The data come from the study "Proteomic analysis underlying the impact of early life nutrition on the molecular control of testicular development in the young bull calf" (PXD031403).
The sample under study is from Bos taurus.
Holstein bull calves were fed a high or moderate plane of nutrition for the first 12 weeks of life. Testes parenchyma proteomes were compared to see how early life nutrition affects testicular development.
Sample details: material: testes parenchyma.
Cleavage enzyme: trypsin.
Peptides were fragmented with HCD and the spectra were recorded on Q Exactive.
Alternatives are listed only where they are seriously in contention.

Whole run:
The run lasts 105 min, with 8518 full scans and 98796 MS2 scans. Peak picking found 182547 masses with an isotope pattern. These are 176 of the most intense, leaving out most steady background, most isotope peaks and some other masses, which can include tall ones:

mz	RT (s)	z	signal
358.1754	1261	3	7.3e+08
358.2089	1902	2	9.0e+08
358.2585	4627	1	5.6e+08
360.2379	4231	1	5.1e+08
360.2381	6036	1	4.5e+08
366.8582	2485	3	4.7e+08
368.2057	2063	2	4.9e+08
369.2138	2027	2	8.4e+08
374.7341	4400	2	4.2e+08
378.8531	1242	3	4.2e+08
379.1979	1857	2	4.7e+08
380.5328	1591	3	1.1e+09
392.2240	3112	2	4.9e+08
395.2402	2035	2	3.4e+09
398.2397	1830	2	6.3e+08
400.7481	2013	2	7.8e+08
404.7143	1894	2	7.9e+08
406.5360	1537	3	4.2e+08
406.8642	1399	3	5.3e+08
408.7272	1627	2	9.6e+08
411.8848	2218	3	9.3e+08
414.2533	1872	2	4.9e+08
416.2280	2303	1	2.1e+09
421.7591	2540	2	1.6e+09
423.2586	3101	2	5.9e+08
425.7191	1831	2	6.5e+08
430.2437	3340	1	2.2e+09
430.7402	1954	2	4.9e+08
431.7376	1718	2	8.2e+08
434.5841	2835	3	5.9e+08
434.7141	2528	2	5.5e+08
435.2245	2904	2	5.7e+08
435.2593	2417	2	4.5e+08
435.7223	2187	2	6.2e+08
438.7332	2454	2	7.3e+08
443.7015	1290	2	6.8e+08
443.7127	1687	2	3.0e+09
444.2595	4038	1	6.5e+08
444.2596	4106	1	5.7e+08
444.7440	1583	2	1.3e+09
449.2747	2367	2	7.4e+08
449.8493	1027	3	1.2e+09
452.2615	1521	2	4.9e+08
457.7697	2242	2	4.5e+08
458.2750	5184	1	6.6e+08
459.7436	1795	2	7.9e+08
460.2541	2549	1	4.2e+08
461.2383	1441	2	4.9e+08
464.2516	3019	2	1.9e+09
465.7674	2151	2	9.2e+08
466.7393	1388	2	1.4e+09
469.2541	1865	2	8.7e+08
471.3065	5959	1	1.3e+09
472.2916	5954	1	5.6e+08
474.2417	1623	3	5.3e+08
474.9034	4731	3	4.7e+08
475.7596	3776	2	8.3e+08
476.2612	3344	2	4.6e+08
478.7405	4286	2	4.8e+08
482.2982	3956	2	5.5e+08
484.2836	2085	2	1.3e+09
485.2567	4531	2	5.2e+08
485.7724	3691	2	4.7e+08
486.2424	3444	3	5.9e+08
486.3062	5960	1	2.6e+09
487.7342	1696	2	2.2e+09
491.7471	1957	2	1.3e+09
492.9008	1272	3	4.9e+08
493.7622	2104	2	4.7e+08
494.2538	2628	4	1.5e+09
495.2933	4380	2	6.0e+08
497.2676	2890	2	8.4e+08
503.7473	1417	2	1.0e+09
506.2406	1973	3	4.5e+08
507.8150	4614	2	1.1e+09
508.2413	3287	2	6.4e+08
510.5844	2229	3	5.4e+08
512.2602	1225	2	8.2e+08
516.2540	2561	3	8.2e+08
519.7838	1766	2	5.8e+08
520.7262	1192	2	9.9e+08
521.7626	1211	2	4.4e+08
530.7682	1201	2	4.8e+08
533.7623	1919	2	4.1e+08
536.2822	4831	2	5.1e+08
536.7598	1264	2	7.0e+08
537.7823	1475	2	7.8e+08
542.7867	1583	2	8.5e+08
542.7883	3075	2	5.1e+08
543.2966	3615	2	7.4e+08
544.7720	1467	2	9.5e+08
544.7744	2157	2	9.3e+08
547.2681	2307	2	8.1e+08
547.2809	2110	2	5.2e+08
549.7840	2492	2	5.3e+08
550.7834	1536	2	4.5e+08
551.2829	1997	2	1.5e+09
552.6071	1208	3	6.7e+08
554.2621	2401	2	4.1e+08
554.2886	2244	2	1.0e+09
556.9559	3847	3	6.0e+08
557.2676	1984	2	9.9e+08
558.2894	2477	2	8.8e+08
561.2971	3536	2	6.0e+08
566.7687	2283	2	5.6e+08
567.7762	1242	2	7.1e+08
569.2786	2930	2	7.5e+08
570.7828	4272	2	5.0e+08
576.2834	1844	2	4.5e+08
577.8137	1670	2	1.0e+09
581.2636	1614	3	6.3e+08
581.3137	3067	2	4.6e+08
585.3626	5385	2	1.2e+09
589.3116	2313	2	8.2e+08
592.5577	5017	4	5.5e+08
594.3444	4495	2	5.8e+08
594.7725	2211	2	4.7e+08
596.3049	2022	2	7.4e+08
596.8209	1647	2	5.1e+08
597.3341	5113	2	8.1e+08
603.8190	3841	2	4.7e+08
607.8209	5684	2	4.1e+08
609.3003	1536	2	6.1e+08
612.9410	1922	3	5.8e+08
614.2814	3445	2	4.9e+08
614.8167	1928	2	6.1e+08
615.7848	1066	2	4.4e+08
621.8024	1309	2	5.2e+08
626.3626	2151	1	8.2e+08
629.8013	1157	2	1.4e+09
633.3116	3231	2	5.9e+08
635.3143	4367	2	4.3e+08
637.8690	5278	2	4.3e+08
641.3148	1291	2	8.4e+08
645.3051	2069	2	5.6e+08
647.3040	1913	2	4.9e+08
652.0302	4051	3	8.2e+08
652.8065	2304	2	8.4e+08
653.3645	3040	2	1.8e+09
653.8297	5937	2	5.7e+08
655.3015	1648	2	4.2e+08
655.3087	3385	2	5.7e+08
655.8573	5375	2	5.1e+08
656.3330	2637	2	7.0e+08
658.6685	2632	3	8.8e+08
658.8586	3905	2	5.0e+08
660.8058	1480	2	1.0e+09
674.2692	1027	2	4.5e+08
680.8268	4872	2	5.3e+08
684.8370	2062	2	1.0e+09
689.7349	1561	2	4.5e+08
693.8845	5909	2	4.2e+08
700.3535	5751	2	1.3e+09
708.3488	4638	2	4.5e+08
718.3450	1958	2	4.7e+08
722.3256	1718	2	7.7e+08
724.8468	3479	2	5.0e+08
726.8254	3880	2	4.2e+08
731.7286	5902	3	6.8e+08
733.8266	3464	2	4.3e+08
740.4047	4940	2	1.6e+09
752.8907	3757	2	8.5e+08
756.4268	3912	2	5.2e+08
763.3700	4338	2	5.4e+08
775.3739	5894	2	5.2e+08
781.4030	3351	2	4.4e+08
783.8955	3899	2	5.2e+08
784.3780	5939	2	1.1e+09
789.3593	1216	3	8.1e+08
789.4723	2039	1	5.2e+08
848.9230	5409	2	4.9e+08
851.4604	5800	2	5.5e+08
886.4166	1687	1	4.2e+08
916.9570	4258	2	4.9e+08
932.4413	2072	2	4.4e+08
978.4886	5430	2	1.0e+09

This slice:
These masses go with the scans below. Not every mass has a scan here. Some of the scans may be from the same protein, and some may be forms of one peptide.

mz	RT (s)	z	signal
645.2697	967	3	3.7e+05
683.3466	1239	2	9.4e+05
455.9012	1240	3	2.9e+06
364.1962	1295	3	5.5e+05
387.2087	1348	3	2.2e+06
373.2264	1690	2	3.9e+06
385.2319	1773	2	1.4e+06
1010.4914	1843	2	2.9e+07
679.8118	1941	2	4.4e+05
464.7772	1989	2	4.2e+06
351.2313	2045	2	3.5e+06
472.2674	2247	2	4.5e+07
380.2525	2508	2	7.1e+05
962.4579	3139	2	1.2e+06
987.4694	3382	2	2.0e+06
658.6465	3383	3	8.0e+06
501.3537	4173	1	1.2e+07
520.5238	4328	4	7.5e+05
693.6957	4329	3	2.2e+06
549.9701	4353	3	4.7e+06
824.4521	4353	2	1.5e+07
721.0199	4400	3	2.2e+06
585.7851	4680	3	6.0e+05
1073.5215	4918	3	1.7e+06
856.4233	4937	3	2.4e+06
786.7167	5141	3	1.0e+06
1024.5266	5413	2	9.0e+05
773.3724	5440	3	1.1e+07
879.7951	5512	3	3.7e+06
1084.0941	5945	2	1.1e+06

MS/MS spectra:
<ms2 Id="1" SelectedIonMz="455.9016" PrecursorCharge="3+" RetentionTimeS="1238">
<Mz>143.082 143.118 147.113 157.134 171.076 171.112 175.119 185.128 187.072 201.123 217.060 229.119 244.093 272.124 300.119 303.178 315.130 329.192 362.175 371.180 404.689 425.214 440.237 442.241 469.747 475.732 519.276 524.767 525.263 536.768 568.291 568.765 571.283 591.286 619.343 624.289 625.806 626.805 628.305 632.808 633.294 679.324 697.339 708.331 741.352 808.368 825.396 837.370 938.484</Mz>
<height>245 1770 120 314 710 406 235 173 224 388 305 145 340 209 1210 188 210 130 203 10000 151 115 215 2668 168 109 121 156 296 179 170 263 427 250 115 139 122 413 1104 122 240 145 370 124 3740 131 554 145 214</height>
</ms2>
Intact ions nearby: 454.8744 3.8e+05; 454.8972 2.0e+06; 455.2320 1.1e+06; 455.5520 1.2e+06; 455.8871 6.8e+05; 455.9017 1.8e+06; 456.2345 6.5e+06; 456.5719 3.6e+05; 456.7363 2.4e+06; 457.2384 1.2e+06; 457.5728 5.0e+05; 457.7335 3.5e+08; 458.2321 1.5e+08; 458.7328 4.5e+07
Top candidate: IADQIQEQHQR - 0.90
Fragment assignments: a(2) at 157.134 | y(1) at 175.119 | b(2) at 185.128 | y(2) at 303.178 | y(6)-NH3²⁺ at 404.689 | y(3) at 440.237 | y(7)²⁺ at 469.747 | y(8)-H2O²⁺ at 524.767 | y(8)-NH3²⁺ at 525.263 | y(4) at 568.291 | y(9)²⁺ at 591.286 | y(10)²⁺ at 626.805 | y(5)-H2O at 679.324 | y(5) at 697.339 | y(6)-NH3 at 808.368 | y(6) at 825.396 | y(7) at 938.484

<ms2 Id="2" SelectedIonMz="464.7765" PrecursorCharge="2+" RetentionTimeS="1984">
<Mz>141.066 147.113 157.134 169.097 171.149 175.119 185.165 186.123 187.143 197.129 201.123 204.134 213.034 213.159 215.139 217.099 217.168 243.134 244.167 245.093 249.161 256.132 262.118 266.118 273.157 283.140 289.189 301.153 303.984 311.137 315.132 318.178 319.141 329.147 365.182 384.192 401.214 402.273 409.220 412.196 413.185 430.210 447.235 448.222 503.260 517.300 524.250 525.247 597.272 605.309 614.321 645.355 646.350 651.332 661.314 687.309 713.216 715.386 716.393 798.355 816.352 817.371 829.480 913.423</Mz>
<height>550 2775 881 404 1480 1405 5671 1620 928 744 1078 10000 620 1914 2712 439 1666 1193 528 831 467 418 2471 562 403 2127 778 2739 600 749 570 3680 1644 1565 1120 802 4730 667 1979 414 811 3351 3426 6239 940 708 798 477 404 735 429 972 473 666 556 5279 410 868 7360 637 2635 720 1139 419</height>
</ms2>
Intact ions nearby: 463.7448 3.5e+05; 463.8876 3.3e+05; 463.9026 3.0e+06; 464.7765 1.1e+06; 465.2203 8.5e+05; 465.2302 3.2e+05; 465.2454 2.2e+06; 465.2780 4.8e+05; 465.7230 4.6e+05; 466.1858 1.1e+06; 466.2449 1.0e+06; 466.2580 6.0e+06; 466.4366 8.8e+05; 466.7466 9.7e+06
Top candidate: VLAQDIAAK - 0.99
Fragment assignments: y(1) at 147.113 | a(2) at 185.165 | y(2)-NH3 at 201.123 | b(2) at 213.159 | y(3) at 289.189 | int(AQD) at 315.132 | y(4) at 402.273 | y(5) at 517.300 | y(6) at 645.355 | y(7) at 716.393 | y(8) at 829.480
Likely co-fragmented peptide: LEYDAYR, 2+, precursor 465.22. Ions: y(1) at 175.119 | b(2) at 243.134 | y(3) at 409.220 | y(4) at 524.250 | y(5) at 687.309 | y(6) at 816.352

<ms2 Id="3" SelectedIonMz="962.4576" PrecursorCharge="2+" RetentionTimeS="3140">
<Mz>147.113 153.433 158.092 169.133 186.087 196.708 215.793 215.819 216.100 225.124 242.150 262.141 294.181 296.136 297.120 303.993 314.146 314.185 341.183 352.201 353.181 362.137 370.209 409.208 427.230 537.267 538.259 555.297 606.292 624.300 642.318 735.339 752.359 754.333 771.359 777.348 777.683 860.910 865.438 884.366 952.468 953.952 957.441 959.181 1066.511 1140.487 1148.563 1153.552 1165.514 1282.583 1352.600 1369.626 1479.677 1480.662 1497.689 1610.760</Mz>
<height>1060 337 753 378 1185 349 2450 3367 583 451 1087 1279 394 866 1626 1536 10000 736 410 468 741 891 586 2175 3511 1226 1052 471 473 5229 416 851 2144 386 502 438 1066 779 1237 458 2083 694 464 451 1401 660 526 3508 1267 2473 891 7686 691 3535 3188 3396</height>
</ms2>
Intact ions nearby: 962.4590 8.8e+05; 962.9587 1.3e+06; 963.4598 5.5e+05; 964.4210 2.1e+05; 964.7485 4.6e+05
Top candidate: NAQLQSESNSLQSQFDK - 0.99
Fragment assignments: y(1) at 147.113 | a(2) at 158.092 | b(2) at 186.087 | int(QS) at 216.100 | int(QL) at 242.150 | y(2) at 262.141 | b(3)-H2O at 296.136 | b(3)-NH3 at 297.120 | b(3) at 314.146 | int(QLQ) at 370.209 | y(3) at 409.208 | b(4) at 427.230 | y(4) at 537.267 | b(5)-NH3 at 538.259 | b(5) at 555.297 | y(5)-H2O at 606.292 | y(5) at 624.300 | b(6) at 642.318 | y(6)-NH3 at 735.339 | y(6) at 752.359 | b(7)-NH3 at 754.333 | b(7) at 771.359 | y(15)-H2O²⁺ at 860.910 | y(7) at 865.438 | y(8) at 952.468 | p-NH3²⁺ at 953.952 | y(9) at 1066.511 | y(10) at 1153.552 | y(11) at 1282.583 | y(12)-NH3 at 1352.600 | y(12) at 1369.626 | y(13)-H2O at 1479.677 | y(13)-NH3 at 1480.662 | y(13) at 1497.689 | y(14) at 1610.760

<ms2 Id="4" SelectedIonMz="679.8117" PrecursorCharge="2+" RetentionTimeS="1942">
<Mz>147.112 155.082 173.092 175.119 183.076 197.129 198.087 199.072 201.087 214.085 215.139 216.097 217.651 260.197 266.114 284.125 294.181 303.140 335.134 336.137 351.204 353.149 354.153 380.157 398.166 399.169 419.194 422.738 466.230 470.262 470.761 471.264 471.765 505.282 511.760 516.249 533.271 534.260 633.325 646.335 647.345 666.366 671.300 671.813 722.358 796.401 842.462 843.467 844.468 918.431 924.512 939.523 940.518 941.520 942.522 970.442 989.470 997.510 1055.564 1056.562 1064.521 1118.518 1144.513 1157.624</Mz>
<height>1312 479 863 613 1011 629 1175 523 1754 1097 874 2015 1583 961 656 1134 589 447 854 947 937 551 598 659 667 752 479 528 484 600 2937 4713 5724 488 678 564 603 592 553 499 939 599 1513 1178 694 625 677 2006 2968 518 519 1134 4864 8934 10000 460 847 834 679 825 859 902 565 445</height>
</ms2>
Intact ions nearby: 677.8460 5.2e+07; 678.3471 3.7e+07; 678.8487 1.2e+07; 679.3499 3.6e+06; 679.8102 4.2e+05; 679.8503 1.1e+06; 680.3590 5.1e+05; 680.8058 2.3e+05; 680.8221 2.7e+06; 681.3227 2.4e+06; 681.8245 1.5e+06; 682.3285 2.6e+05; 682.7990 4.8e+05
Top candidate: FM[Oxidation]QDVAAQNYR - 0.90
Fragment assignments: y(1) at 175.119 | p-NH3²⁺ at 671.300 | y(6) at 722.358 | y(8)-H2O at 918.431 | y(9) at 1064.521

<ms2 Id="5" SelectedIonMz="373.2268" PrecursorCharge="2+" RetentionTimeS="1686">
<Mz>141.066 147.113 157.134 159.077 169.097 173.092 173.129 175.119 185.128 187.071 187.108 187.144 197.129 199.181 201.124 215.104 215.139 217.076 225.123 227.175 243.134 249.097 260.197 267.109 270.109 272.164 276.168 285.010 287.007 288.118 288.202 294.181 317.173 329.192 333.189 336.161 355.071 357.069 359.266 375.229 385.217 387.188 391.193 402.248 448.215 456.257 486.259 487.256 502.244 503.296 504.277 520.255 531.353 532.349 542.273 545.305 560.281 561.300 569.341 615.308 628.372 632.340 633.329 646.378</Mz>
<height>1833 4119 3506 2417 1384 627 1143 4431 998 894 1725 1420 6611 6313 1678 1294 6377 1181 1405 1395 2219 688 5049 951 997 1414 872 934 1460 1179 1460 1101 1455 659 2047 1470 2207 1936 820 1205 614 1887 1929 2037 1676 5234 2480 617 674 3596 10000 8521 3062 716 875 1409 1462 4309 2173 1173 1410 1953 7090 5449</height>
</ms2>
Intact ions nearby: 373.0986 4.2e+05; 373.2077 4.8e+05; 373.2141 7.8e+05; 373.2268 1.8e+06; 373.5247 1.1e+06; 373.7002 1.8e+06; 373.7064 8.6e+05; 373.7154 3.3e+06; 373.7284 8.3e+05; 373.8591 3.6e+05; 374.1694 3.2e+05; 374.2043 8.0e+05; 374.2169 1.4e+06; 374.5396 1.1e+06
Top candidate: VDTAVIK - 0.98
Fragment assignments: y(1) at 147.113 | a(2) at 187.108 | b(2) at 215.104 | y(2) at 260.197 | y(3) at 359.266 | b(4) at 387.188 | b(5) at 486.259 | y(5) at 531.353 | y(6)-H2O at 628.372 | y(6) at 646.378

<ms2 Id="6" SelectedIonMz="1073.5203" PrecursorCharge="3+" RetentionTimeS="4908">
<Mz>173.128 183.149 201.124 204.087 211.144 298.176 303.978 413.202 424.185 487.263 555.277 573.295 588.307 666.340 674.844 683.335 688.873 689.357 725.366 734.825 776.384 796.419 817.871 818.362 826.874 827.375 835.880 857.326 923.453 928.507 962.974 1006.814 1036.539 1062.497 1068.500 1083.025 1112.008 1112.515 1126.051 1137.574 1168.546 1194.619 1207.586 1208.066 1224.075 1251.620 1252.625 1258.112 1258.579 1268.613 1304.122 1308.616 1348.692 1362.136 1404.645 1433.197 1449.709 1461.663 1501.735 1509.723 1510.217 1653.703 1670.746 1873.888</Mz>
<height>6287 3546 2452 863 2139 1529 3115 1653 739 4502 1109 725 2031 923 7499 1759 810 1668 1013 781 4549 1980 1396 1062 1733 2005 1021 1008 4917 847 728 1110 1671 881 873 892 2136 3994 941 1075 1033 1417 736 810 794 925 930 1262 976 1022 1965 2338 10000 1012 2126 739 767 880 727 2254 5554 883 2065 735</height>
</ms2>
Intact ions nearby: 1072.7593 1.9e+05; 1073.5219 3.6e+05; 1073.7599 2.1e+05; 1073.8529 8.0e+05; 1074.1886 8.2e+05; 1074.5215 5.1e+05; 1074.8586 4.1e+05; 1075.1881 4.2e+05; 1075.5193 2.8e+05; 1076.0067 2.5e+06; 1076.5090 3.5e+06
Top candidate: TVPISDAAQLPHDYC[Carbamidomethyl]TTPGGTLFSTTPGGTR - 0.99
Fragment assignments: a(2) at 173.128 | int(PI-CO) at 183.149 | b(2) at 201.124 | int(PI) at 211.144 | b(3) at 298.176 | int(PISD) at 413.202 | y(5) at 487.263 | int(PISDAA) at 555.277 | y(6) at 588.307 | b(7)-H2O at 666.340 | y(14)²⁺ at 674.844 | y(7) at 689.357 | y(15)²⁺ at 725.366 | y(8) at 776.384 | y(9) at 923.453 | y(29)³⁺ at 1006.814 | y(10) at 1036.539 | y(21)²⁺ at 1112.008 | y(21)²⁺+i at 1112.515 | y(11) at 1137.574 | y(22)²⁺ at 1168.546 | y(12) at 1194.619 | y(23)-NH3²⁺ at 1224.075 | y(13) at 1251.620 | y(13)+i at 1252.625 | y(14) at 1348.692 | y(27)²⁺ at 1404.645 | y(15) at 1449.709 | y(29)²⁺ at 1509.723 | y(29)²⁺+i at 1510.217 | y(18) at 1873.888

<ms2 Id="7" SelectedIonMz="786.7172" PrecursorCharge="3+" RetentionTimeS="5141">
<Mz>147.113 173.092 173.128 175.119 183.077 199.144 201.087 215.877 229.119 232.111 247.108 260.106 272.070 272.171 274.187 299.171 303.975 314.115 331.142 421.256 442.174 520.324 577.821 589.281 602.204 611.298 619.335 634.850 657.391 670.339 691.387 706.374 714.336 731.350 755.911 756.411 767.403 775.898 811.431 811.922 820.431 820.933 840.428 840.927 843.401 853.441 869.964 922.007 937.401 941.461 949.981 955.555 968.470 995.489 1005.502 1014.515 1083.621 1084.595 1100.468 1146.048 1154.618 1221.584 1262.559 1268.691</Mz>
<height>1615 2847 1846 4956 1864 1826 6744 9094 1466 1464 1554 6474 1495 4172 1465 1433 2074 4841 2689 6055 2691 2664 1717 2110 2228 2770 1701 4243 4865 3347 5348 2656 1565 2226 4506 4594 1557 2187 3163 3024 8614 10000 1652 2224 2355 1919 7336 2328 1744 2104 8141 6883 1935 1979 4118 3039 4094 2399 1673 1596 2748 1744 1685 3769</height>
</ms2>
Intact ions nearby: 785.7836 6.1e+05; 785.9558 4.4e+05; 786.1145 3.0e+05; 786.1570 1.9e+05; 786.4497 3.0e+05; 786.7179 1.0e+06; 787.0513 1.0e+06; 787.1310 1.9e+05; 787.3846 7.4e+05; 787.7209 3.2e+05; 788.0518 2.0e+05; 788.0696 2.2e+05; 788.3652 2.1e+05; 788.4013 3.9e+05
Top candidate: EAMQC[Carbamidomethyl]VEELNAQGLQHVFVR - 0.99
Fragment assignments: a(2) at 173.092 | y(1) at 175.119 | b(2)-H2O at 183.077 | b(2) at 201.087 | int(VE) at 229.119 | int(MQ-CO) at 232.111 | int(MQ) at 260.106 | y(2) at 274.187 | int(LNA) at 299.171 | b(3)-H2O at 314.115 | int(AMQ) at 331.142 | y(3) at 421.256 | b(4)-H2O at 442.174 | y(4) at 520.324 | y(10)²⁺ at 577.821 | b(5)-H2O at 602.204 | y(11)²⁺ at 634.850 | y(5) at 657.391 | y(12)²⁺ at 691.387 | y(13)²⁺ at 755.911 | y(13)²⁺+i at 756.411 | y(14)-H2O²⁺ at 811.431 | y(14)-NH3²⁺ at 811.922 | y(14)²⁺ at 820.431 | y(14)²⁺+i at 820.933 | y(15)²⁺ at 869.964 | y(16)-NH3²⁺ at 941.461 | y(16)²⁺ at 949.981 | y(8) at 955.555 | y(17)-NH3²⁺ at 1005.502 | y(9) at 1083.621 | y(11) at 1268.691

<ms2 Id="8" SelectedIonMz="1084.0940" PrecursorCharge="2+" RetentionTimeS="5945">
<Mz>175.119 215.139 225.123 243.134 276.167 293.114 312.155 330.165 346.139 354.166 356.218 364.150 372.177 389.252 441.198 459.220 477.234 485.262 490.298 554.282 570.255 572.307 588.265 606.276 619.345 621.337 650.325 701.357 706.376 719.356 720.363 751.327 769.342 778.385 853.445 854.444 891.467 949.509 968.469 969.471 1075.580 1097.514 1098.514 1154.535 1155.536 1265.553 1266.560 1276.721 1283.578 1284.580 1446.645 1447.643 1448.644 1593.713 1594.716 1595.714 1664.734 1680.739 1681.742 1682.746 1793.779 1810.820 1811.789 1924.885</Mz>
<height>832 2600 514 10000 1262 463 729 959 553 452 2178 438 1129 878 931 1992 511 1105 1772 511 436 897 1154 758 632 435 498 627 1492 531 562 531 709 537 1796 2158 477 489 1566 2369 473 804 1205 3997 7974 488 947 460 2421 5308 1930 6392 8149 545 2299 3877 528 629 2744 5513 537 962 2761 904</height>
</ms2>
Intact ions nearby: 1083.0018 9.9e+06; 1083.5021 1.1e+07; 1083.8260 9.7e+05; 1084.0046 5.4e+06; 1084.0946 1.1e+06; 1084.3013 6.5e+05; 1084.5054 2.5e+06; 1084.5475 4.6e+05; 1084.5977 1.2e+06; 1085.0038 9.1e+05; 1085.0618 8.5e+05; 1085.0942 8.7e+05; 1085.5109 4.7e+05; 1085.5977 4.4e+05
Top candidate: AQEALHQLSQTLILMETIK - 0.60 or anything else - 0.40
Fragment assignments: b(6) at 650.325 | b(7) at 778.385 | b(8) at 891.467 | p-NH3²⁺ at 1075.580 | y(11) at 1276.721
Likely co-fragmented peptide: IEIESFYEGEDFSETLTR, 2+, precursor 1083.00. Ions: y(1) at 175.119 | b(2) at 243.134 | y(2) at 276.167 | b(3) at 356.218 | y(3) at 389.252 | b(4) at 485.262 | y(4) at 490.298 | y(5) at 619.345 | y(6) at 706.376 | b(6) at 719.356 | y(7) at 853.445 | y(8) at 968.469 | y(9) at 1097.514 | y(10) at 1154.535 | y(11) at 1283.578 | y(12) at 1446.645 | y(13) at 1593.713 | y(14) at 1680.739

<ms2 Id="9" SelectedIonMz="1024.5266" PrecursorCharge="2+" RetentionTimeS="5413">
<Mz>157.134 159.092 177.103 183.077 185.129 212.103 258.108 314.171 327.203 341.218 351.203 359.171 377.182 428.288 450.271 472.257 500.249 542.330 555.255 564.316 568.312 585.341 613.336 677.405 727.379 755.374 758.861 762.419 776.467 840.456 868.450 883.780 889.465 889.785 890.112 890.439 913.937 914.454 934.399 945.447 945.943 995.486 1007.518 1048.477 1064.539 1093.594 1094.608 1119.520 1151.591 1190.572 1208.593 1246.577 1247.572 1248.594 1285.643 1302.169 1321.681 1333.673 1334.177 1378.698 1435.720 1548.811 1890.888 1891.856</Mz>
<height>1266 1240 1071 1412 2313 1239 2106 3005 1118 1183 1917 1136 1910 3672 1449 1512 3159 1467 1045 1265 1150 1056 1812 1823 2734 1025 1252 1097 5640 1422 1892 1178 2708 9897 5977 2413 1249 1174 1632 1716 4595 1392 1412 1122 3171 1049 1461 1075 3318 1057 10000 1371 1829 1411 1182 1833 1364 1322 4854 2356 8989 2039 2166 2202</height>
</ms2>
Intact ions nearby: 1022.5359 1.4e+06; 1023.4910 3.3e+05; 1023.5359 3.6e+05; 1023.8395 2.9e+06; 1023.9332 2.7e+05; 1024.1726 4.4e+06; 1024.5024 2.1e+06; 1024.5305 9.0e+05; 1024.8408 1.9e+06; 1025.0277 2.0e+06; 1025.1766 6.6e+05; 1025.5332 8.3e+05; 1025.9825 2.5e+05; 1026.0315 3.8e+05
Top candidate: ALEWLGGIGTGGSTGYNPGLK - 0.40 or anything else - 0.60
Fragment assignments: a(2) at 157.134 | imm. W at 159.092 | b(2) at 185.129 | b(3) at 314.171 | int(LGGI) at 341.218 | a(4) at 472.257 | b(4) at 500.249 | a(5) at 585.341 | b(5) at 613.336 | b(7) at 727.379 | b(8) at 840.456 | y(13)-H2O at 1190.572 | y(13) at 1208.593 | y(14) at 1321.681 | y(15) at 1378.698 | y(16) at 1435.720 | y(17) at 1548.811

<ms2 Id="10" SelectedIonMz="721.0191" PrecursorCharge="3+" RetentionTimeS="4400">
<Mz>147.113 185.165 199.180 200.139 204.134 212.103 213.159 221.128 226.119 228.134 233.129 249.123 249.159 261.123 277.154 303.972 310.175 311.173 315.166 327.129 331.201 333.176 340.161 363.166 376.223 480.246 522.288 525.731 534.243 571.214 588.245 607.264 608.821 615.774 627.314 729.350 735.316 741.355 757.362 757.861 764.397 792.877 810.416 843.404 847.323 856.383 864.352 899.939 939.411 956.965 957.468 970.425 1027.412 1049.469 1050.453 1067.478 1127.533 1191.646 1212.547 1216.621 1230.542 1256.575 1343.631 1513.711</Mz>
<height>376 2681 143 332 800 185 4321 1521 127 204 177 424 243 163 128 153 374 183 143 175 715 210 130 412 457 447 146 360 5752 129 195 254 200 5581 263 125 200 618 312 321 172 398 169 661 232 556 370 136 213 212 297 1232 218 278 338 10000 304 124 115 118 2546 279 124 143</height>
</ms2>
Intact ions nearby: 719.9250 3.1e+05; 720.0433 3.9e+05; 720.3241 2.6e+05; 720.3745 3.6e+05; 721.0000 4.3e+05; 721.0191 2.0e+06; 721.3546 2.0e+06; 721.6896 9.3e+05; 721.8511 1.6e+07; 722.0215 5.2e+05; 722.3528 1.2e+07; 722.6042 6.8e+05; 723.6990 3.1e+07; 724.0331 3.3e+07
Top candidate: TFNLTAGSLESTEHTYVYK - 0.90
Fragment assignments: y(1) at 147.113 | a(2) at 221.128 | b(2) at 249.123 | y(2) at 310.175 | b(3) at 363.166 | y(13)²⁺ at 757.362 | y(13)²⁺+i at 757.861 | y(14)²⁺ at 792.877 | y(6) at 810.416 | y(15)²⁺ at 843.404 | y(16)²⁺ at 899.939 | y(17)²⁺ at 956.965 | y(17)²⁺+i at 957.468 | y(9) at 1127.533 | y(10) at 1256.575 | y(13) at 1513.711
Likely co-fragmented peptide: VLYPNDNFFEGK, 2+, precursor 721.85. Ions: y(2) at 204.134 | b(2) at 213.159 | y(3) at 333.176 | b(3) at 376.223 | y(4) at 480.246 | y(5) at 627.314 | y(6) at 741.355 | y(7) at 856.383 | y(8) at 970.425 | y(9) at 1067.478 | y(10) at 1230.542 | y(11) at 1343.631

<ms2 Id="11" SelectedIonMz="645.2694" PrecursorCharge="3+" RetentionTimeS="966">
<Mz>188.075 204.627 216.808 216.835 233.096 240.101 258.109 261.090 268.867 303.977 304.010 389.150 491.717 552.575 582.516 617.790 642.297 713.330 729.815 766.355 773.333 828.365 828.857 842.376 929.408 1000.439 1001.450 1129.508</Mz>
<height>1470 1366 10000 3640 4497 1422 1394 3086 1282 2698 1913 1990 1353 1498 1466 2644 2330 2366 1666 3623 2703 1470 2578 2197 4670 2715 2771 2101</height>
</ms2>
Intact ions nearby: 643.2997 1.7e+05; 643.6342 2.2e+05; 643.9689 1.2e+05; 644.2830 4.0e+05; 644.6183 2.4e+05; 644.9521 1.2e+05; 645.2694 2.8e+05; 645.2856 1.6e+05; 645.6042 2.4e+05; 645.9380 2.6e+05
Top candidate: MEQSSGGQEASEANSHER - 0.99
Fragment assignments: a(2) at 233.096 | int(EQ) at 258.109 | b(2) at 261.090 | b(3) at 389.150 | y(9)-H2O²⁺ at 491.717 | y(5) at 642.297 | y(6) at 713.330 | y(14)²⁺ at 729.815 | y(15)²⁺ at 773.333 | y(16)-H2O²⁺ at 828.365 | y(16)-NH3²⁺ at 828.857 | y(7) at 842.376 | y(8) at 929.408 | y(9) at 1000.439 | y(9)+i at 1001.450

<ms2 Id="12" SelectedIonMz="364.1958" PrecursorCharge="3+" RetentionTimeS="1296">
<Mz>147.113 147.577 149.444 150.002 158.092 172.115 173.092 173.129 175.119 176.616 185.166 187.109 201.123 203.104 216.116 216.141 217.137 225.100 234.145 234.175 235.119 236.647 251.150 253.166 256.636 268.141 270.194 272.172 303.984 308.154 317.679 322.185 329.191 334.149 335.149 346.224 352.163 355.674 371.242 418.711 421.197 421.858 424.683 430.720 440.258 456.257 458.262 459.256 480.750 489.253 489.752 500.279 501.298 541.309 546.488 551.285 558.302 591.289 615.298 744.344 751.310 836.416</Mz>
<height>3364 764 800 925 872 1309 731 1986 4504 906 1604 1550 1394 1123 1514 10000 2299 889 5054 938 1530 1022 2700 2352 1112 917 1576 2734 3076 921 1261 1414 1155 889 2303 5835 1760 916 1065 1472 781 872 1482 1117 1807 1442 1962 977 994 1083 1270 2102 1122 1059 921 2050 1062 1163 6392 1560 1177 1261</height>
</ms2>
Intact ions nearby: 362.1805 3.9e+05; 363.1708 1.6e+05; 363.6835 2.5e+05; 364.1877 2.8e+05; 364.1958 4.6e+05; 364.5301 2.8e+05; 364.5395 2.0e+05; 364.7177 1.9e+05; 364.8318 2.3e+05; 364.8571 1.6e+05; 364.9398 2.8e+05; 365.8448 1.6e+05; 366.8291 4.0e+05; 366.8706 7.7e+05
Top candidate: LRTEDELSK - 0.99
Fragment assignments: y(1) at 147.113 | y(2) at 234.145 | b(2)-NH3 at 253.166 | b(2) at 270.194 | b(5)²⁺ at 308.154 | y(6)-NH3²⁺ at 352.163 | b(3) at 371.242 | y(4)-H2O at 458.262 | y(8)²⁺ at 489.253 | y(8)²⁺+i at 489.752 | b(4) at 500.279 | y(5) at 591.289 | b(5) at 615.298 | b(6) at 744.344

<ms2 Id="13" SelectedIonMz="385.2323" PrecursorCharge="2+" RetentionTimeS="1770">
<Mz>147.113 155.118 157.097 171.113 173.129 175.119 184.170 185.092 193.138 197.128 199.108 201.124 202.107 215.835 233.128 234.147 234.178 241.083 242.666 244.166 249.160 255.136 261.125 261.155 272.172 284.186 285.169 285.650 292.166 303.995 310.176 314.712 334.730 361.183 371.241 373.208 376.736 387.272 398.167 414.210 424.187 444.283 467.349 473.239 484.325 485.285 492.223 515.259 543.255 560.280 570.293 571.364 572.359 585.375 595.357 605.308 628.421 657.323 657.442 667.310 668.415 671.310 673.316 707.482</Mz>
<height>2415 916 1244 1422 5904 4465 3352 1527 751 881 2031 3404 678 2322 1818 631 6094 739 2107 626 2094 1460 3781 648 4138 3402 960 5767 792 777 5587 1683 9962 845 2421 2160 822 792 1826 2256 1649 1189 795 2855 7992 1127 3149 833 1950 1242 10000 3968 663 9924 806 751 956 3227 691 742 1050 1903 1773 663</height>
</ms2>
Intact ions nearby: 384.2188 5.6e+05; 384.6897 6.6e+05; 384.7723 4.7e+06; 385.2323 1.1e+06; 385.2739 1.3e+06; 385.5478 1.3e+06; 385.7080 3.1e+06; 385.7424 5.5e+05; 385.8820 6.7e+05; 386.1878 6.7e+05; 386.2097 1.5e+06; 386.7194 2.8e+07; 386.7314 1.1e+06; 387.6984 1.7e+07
Top candidate: TPSPVLR - 0.95
Fragment assignments: a(2) at 171.113 | y(1) at 175.119 | b(2) at 199.108 | y(4)²⁺ at 242.666 | y(3) at 387.272 | y(4) at 484.325 | y(6) at 668.415

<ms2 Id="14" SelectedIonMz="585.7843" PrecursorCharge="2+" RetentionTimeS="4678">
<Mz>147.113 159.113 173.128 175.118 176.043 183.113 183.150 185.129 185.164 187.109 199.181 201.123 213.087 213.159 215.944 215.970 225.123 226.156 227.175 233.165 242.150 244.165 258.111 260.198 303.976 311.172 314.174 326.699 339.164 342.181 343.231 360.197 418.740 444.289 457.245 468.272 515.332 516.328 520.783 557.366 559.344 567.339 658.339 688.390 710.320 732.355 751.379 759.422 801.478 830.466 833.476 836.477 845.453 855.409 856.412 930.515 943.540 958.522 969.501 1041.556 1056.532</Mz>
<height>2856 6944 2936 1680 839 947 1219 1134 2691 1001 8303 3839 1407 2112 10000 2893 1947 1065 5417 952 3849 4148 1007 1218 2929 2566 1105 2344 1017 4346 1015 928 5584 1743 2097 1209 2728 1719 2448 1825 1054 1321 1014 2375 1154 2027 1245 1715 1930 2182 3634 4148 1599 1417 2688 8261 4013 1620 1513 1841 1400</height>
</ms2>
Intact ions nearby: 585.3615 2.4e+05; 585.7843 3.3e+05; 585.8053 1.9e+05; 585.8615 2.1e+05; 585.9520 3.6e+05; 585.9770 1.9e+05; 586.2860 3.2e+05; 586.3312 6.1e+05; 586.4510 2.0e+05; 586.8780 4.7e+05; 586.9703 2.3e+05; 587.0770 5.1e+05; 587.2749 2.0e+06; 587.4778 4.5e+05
Top candidate: not identified

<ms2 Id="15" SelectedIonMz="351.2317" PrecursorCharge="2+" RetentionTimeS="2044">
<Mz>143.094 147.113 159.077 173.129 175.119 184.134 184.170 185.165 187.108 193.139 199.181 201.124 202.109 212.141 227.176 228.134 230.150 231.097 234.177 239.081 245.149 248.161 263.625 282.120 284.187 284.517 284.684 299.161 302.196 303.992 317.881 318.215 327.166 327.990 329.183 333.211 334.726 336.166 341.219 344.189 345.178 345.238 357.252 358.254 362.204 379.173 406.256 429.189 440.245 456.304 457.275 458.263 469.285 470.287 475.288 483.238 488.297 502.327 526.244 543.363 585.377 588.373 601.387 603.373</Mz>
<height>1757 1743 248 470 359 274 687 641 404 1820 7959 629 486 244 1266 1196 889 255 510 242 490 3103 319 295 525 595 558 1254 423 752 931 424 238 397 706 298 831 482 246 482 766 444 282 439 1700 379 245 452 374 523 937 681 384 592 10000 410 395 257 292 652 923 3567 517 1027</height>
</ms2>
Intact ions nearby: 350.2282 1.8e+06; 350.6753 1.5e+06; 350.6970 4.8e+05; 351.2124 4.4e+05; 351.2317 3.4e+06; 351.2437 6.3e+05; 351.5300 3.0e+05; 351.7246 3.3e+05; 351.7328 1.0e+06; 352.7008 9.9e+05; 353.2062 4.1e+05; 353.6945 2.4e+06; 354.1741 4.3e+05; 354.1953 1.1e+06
Top candidate: LLGSALK - 0.25 or LLLGSAK - 0.15 or anything else - 0.60
The fragments do not clearly separate these candidates.
Fragment assignments (top candidate): y(1) at 147.113 | int(SA) at 159.077 | a(2) at 199.181 | y(4)-NH3²⁺ at 201.124 | b(2) at 227.176 | int(LGSA) at 329.183 | y(5)-H2O at 457.275 | y(5)-NH3 at 458.263 | y(5) at 475.288 | y(6) at 588.373

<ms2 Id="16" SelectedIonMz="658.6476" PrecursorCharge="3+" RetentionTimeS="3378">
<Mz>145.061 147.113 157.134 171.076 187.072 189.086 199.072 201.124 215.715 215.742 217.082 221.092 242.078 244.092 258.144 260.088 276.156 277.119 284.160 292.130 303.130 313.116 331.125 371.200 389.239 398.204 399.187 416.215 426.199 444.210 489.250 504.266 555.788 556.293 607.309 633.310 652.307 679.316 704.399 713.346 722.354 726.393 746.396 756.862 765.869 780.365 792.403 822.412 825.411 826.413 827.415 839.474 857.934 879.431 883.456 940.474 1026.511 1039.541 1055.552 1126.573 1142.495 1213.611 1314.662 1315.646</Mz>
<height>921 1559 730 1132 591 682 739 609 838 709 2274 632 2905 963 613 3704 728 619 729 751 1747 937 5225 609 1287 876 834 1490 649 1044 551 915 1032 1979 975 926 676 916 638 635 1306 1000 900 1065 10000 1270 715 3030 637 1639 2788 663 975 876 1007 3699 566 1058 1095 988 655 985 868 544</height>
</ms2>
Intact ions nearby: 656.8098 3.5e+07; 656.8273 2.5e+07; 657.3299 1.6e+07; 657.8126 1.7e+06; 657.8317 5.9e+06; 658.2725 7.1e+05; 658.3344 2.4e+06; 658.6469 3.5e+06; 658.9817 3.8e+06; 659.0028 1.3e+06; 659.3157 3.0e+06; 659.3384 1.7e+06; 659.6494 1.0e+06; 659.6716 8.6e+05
Top candidate: GSDAISETSSVGHIEDLEK - 0.99
Fragment assignments: b(2) at 145.061 | y(1) at 147.113 | int(TS-H2O) at 171.076 | int(DA) at 187.072 | int(TS) at 189.086 | int(SE-H2O) at 199.072 | int(IS) at 201.124 | int(SE) at 217.082 | b(3)-H2O at 242.078 | y(2)-H2O at 258.144 | b(3) at 260.088 | y(2) at 276.156 | a(4) at 303.130 | b(4)-H2O at 313.116 | b(4) at 331.125 | y(3) at 389.239 | a(5) at 416.215 | b(5)-H2O at 426.199 | b(5) at 444.210 | y(4) at 504.266 | y(11)²⁺ at 607.309 | y(5) at 633.310 | y(13)-H2O²⁺ at 713.346 | y(13)²⁺ at 722.354 | y(6) at 746.396 | y(14)-H2O²⁺ at 756.862 | y(14)²⁺ at 765.869 | y(15)²⁺ at 822.412 | y(16)²⁺ at 857.934 | y(7) at 883.456 | y(8) at 940.474 | y(9) at 1039.541 | y(10) at 1126.573 | y(11) at 1213.611 | y(12) at 1314.662
Likely co-fragmented peptide: DQHGLQLQSEINQLHSK, 3+, precursor 659.00. Ions: b(2) at 244.092 | b(6) at 679.316 | y(6) at 726.393 | b(7) at 792.403 | y(7) at 839.474 | y(9) at 1055.552

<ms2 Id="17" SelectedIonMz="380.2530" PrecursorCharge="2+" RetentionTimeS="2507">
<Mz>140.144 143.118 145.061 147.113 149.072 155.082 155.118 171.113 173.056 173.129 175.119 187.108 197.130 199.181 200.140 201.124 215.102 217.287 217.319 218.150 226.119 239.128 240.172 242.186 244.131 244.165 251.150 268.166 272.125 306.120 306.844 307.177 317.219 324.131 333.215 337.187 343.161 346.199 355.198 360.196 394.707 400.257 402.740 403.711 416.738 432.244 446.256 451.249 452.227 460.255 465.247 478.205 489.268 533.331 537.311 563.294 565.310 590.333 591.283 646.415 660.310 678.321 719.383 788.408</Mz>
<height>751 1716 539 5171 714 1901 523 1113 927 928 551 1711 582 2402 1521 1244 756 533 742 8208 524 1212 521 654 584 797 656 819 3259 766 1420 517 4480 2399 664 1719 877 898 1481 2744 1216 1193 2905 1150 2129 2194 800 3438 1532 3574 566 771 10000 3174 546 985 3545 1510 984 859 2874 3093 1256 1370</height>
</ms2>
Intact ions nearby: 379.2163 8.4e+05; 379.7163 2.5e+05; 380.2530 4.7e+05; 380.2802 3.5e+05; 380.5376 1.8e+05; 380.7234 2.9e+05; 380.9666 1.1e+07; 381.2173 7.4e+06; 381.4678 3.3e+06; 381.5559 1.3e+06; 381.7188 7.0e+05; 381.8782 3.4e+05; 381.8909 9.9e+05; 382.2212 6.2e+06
Top candidate: IITVSVK - 0.60 or anything else - 0.40
Fragment assignments: y(1) at 147.113 | a(2) at 199.181 | y(3) at 333.215 | y(5) at 533.331 | y(6) at 646.415

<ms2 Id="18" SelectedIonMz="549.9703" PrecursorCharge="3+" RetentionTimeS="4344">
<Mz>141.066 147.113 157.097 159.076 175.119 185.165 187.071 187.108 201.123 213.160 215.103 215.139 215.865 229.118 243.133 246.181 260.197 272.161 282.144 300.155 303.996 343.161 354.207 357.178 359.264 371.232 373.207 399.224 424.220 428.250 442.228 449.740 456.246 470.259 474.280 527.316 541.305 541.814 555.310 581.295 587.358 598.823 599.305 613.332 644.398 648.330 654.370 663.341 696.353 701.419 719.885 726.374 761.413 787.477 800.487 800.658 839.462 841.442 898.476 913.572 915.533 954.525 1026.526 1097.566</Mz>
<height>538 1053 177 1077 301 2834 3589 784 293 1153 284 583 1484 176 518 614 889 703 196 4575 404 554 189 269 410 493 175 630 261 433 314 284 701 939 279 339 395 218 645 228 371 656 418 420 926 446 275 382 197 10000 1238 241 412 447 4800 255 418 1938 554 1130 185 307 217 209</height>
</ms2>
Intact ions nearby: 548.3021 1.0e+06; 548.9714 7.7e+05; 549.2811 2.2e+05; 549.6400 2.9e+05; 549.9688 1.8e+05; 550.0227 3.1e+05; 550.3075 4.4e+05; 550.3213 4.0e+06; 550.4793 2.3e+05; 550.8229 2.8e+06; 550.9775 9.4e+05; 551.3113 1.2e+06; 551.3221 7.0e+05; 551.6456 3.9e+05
Top candidate: LEENLPILQQPPEK - 0.90
Fragment assignments: y(1) at 147.113 | y(3)²⁺ at 187.108 | a(2) at 215.139 | b(2) at 243.133 | y(3) at 373.207 | y(4) at 470.259 | b(5)-H2O at 581.295 | b(5) at 599.305 | b(6) at 696.353 | y(6) at 726.374 | y(7) at 839.462
Likely co-fragmented peptide: GELVGGLDIVK, 2+, precursor 550.32. Ions: b(2) at 187.071 | y(2) at 246.181 | b(3) at 300.155 | y(3) at 359.264 | b(4) at 399.224 | b(5) at 456.246 | y(6) at 644.398 | y(7) at 701.419 | y(8) at 800.487 | y(9) at 913.572

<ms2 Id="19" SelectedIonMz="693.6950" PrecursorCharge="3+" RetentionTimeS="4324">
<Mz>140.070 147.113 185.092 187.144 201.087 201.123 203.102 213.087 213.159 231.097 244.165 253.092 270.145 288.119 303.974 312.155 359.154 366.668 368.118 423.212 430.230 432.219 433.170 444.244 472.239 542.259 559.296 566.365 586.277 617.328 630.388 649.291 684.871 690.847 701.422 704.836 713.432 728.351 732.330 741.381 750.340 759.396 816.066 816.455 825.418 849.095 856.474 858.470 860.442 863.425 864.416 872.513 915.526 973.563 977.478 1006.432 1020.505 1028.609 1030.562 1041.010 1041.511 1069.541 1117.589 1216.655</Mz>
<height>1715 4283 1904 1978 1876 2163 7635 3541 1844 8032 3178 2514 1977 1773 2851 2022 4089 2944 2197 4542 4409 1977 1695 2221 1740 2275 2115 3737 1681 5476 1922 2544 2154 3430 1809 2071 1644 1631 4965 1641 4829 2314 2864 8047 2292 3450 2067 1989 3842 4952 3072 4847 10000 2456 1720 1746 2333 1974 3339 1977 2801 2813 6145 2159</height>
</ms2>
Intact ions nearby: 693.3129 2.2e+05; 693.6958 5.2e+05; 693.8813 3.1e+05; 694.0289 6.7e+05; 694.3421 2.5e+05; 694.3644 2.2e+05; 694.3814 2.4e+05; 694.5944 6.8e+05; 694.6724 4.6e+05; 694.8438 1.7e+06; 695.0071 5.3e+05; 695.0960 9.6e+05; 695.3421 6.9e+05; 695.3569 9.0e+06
Top candidate: HDDPALTLVSGLTSNKPADK - 0.99
Fragment assignments: y(1) at 147.113 | b(2) at 253.092 | b(7)-H2O²⁺ at 366.668 | b(3) at 368.118 | b(8)-H2O²⁺ at 423.212 | y(4) at 430.230 | b(8)²⁺ at 432.219 | y(11)²⁺ at 559.296 | b(6) at 649.291 | b(7)-H2O at 732.330 | y(7)-H2O at 741.381 | b(7) at 750.340 | y(7) at 759.396 | b(16)²⁺ at 825.418 | y(17)²⁺ at 856.474 | y(8) at 860.442 | b(8) at 863.425 | y(10) at 1030.562 | y(11) at 1117.589 | y(12) at 1216.655

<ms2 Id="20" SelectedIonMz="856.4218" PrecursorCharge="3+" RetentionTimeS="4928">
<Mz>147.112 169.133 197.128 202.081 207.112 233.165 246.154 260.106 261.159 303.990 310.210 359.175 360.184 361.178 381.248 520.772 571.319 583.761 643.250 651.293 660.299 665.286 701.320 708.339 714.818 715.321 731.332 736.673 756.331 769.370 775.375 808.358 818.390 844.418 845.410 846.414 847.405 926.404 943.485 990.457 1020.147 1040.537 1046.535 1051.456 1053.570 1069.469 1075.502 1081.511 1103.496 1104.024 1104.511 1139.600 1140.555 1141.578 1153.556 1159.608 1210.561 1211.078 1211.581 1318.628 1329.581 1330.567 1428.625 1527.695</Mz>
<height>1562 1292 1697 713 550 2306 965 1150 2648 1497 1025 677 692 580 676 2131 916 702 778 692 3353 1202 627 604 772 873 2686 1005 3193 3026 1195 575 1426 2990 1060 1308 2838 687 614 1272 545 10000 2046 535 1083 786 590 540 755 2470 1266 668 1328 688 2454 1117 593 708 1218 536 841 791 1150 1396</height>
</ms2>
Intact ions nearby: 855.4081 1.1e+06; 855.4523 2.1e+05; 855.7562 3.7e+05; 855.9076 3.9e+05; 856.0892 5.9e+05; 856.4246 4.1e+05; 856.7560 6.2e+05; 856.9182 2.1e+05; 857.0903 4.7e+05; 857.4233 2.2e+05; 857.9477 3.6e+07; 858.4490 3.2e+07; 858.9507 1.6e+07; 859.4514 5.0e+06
Top candidate: FNDEHIPESPYVVPVIAPSDDAR - 0.99
Fragment assignments: int(VP-CO) at 169.133 | int(VP) at 197.128 | y(2) at 246.154 | int(PVI) at 310.210 | y(3) at 361.178 | int(PVIA) at 381.248 | y(10)²⁺ at 520.772 | b(10)²⁺ at 583.761 | b(5) at 643.250 | y(6) at 660.299 | b(11)²⁺ at 665.286 | b(12)²⁺ at 714.818 | b(12)²⁺+i at 715.321 | y(7) at 731.332 | b(6) at 756.331 | y(8) at 844.418 | y(9) at 943.485 | y(10) at 1040.537 | b(19)²⁺ at 1046.535 | b(9)-H2O at 1051.456 | b(9) at 1069.469 | b(20)²⁺ at 1104.024 | y(11) at 1139.600 | y(21)²⁺ at 1153.556 | b(11) at 1329.581 | b(12) at 1428.625 | b(13) at 1527.695

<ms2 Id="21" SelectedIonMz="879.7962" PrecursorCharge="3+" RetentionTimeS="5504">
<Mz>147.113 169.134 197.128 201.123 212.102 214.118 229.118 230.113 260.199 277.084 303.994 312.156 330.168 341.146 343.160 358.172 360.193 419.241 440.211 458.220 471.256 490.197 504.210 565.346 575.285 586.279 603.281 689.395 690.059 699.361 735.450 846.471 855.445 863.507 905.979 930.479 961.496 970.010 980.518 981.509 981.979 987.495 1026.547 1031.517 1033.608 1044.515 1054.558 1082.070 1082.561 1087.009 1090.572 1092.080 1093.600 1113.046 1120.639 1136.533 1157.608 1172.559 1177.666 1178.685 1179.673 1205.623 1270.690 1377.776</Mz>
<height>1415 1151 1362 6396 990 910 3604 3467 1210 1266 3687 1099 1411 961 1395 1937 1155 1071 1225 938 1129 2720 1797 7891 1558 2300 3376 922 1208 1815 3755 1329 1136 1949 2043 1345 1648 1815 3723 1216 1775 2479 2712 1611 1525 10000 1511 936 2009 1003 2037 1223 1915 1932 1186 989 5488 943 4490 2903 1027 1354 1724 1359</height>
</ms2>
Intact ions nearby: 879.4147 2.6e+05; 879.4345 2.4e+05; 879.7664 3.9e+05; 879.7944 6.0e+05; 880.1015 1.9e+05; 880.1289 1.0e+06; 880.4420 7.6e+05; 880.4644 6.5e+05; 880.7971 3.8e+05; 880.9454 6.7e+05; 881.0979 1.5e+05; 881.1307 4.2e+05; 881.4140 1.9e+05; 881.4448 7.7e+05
Top candidate: DITQQLQTTC[Carbamidomethyl]ASLGSGLQGLPAHIK - 0.99
Fragment assignments: y(1) at 147.113 | a(2) at 201.123 | int(TQ-H2O) at 212.102 | b(2) at 229.118 | int(TQ) at 230.113 | y(2) at 260.199 | b(3)-H2O at 312.156 | b(3) at 330.168 | int(TQQ) at 358.172 | int(LPAH) at 419.241 | b(4)-H2O at 440.211 | b(4) at 458.220 | int(ITQQ) at 471.256 | y(5) at 565.346 | b(5) at 586.279 | y(14)²⁺ at 689.395 | b(6) at 699.361 | y(7) at 735.450 | y(8)-NH3 at 846.471 | y(17)²⁺ at 855.445 | y(8) at 863.507 | y(18)²⁺ at 905.979 | y(19)-NH3²⁺ at 961.496 | y(19)²⁺ at 970.010 | y(20)²⁺ at 1026.547 | y(10) at 1033.608 | y(21)-NH3²⁺ at 1082.070 | y(21)²⁺ at 1090.572 | y(11) at 1120.639 | y(12) at 1177.666 | y(14) at 1377.776

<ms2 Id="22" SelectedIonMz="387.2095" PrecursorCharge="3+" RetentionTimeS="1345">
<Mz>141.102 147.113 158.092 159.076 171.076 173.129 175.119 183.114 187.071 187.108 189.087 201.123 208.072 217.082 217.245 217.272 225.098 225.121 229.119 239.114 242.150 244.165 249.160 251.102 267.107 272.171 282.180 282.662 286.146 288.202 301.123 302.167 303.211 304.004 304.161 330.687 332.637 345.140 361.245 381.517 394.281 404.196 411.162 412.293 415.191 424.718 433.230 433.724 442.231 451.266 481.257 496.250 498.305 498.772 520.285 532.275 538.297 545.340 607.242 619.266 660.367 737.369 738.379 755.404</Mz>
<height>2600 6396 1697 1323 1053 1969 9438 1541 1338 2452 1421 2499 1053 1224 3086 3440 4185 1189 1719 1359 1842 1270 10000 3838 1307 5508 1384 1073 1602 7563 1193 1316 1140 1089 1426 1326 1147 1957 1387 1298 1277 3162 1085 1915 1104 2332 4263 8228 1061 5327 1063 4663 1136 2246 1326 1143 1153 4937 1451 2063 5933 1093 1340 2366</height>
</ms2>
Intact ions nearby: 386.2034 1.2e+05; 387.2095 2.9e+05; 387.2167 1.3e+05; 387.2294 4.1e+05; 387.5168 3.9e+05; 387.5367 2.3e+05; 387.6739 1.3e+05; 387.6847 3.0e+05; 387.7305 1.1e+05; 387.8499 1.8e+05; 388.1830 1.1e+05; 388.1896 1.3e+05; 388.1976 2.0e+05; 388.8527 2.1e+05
Top candidate: YLQQEHTIK - 0.99
Fragment assignments: y(1) at 147.113 | a(2) at 249.160 | y(3) at 361.245 | y(7)-H2O²⁺ at 433.230 | y(7)-NH3²⁺ at 433.724 | y(7)²⁺ at 442.231 | y(4) at 498.305 | y(8)²⁺ at 498.772 | y(6)-NH3 at 738.379 | y(6) at 755.404

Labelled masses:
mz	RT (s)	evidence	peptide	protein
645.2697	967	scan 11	MEQSSGGQEASEANSHER	PDXDC1
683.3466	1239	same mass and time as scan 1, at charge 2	IADQIQEQHQR	CCDC186
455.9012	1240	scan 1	IADQIQEQHQR	CCDC186
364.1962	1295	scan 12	LRTEDELSK	CCDC186
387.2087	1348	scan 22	YLQQEHTIK	CCDC186
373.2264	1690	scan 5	VDTAVIK	EIF4G3
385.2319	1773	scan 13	TPSPVLR	EIF4G3
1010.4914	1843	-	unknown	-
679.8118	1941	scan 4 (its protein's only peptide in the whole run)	FM[Oxidation]QDVAAQNYR	WDR81 (rests on one peptide)
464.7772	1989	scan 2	VLAQDIAAK	CCDC186
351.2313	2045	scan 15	LLGSALK (only a guess)	-
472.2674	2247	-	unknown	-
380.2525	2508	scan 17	IITVSVK (uncertain)	EIF4G3, if the peptide is right
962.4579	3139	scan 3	NAQLQSESNSLQSQFDK	CCDC186
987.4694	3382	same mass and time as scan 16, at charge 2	GSDAISETSSVGHIEDLEK	PDXDC1
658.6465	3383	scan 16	GSDAISETSSVGHIEDLEK	PDXDC1
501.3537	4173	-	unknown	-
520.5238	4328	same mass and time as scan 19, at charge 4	HDDPALTLVSGLTSNKPADK	PDXDC1
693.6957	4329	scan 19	HDDPALTLVSGLTSNKPADK	PDXDC1
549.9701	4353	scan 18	LEENLPILQQPPEK	PLIN3
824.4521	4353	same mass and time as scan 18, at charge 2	LEENLPILQQPPEK	PLIN3
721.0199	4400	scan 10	TFNLTAGSLESTEHTYVYK	PDXDC1
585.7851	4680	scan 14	unknown	-
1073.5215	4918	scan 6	TVPISDAAQLPHDYC[Carbamidomethyl]TTPGGTLFSTTPGGTR	EIF4EBP2
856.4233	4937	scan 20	FNDEHIPESPYVVPVIAPSDDAR	FLNB
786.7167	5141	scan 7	EAMQC[Carbamidomethyl]VEELNAQGLQHVFVR	EIF4G3
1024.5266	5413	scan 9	ALEWLGGIGTGGSTGYNPGLK (only a guess)	-
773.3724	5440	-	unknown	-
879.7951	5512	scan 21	DITQQLQTTC[Carbamidomethyl]ASLGSGLQGLPAHIK	PLIN3
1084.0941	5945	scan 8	AQEALHQLSQTLILMETIK (uncertain)	PLIN3, if the peptide is right

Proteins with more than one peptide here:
- Scans 1, 2, 3, 12 and 22: 5 peptides of Coiled-coil domain containing 186 (CCDC186, F1MFA7). These scans cover residues 203-211, 273-281, 514-522, 543-553 and 600-616 of its 904 residues.
- Scans 5, 7 and 13: 3 peptides of Eukaryotic translation initiation factor 4 gamma 3 (EIF4G3, A0A3Q1M1I5). These scans cover residues 541-547, 1552-1571 and 1795-1801 of its 1896 residues. Scan 17 may belong here too.
- Scans 10, 11, 16 and 19: 4 peptides of Pyridoxal-dependent decarboxylase domain-containing protein 1 (PDXDC1, A7MBC2). These scans cover residues 317-336, 663-681 and 714-750 of its 787 residues.
- Scans 18 and 21: 2 peptides of Perilipin (PLIN3, Q3SX32). These scans cover residues 103-116 and 336-360 of its 438 residues. Scan 8 may belong here too.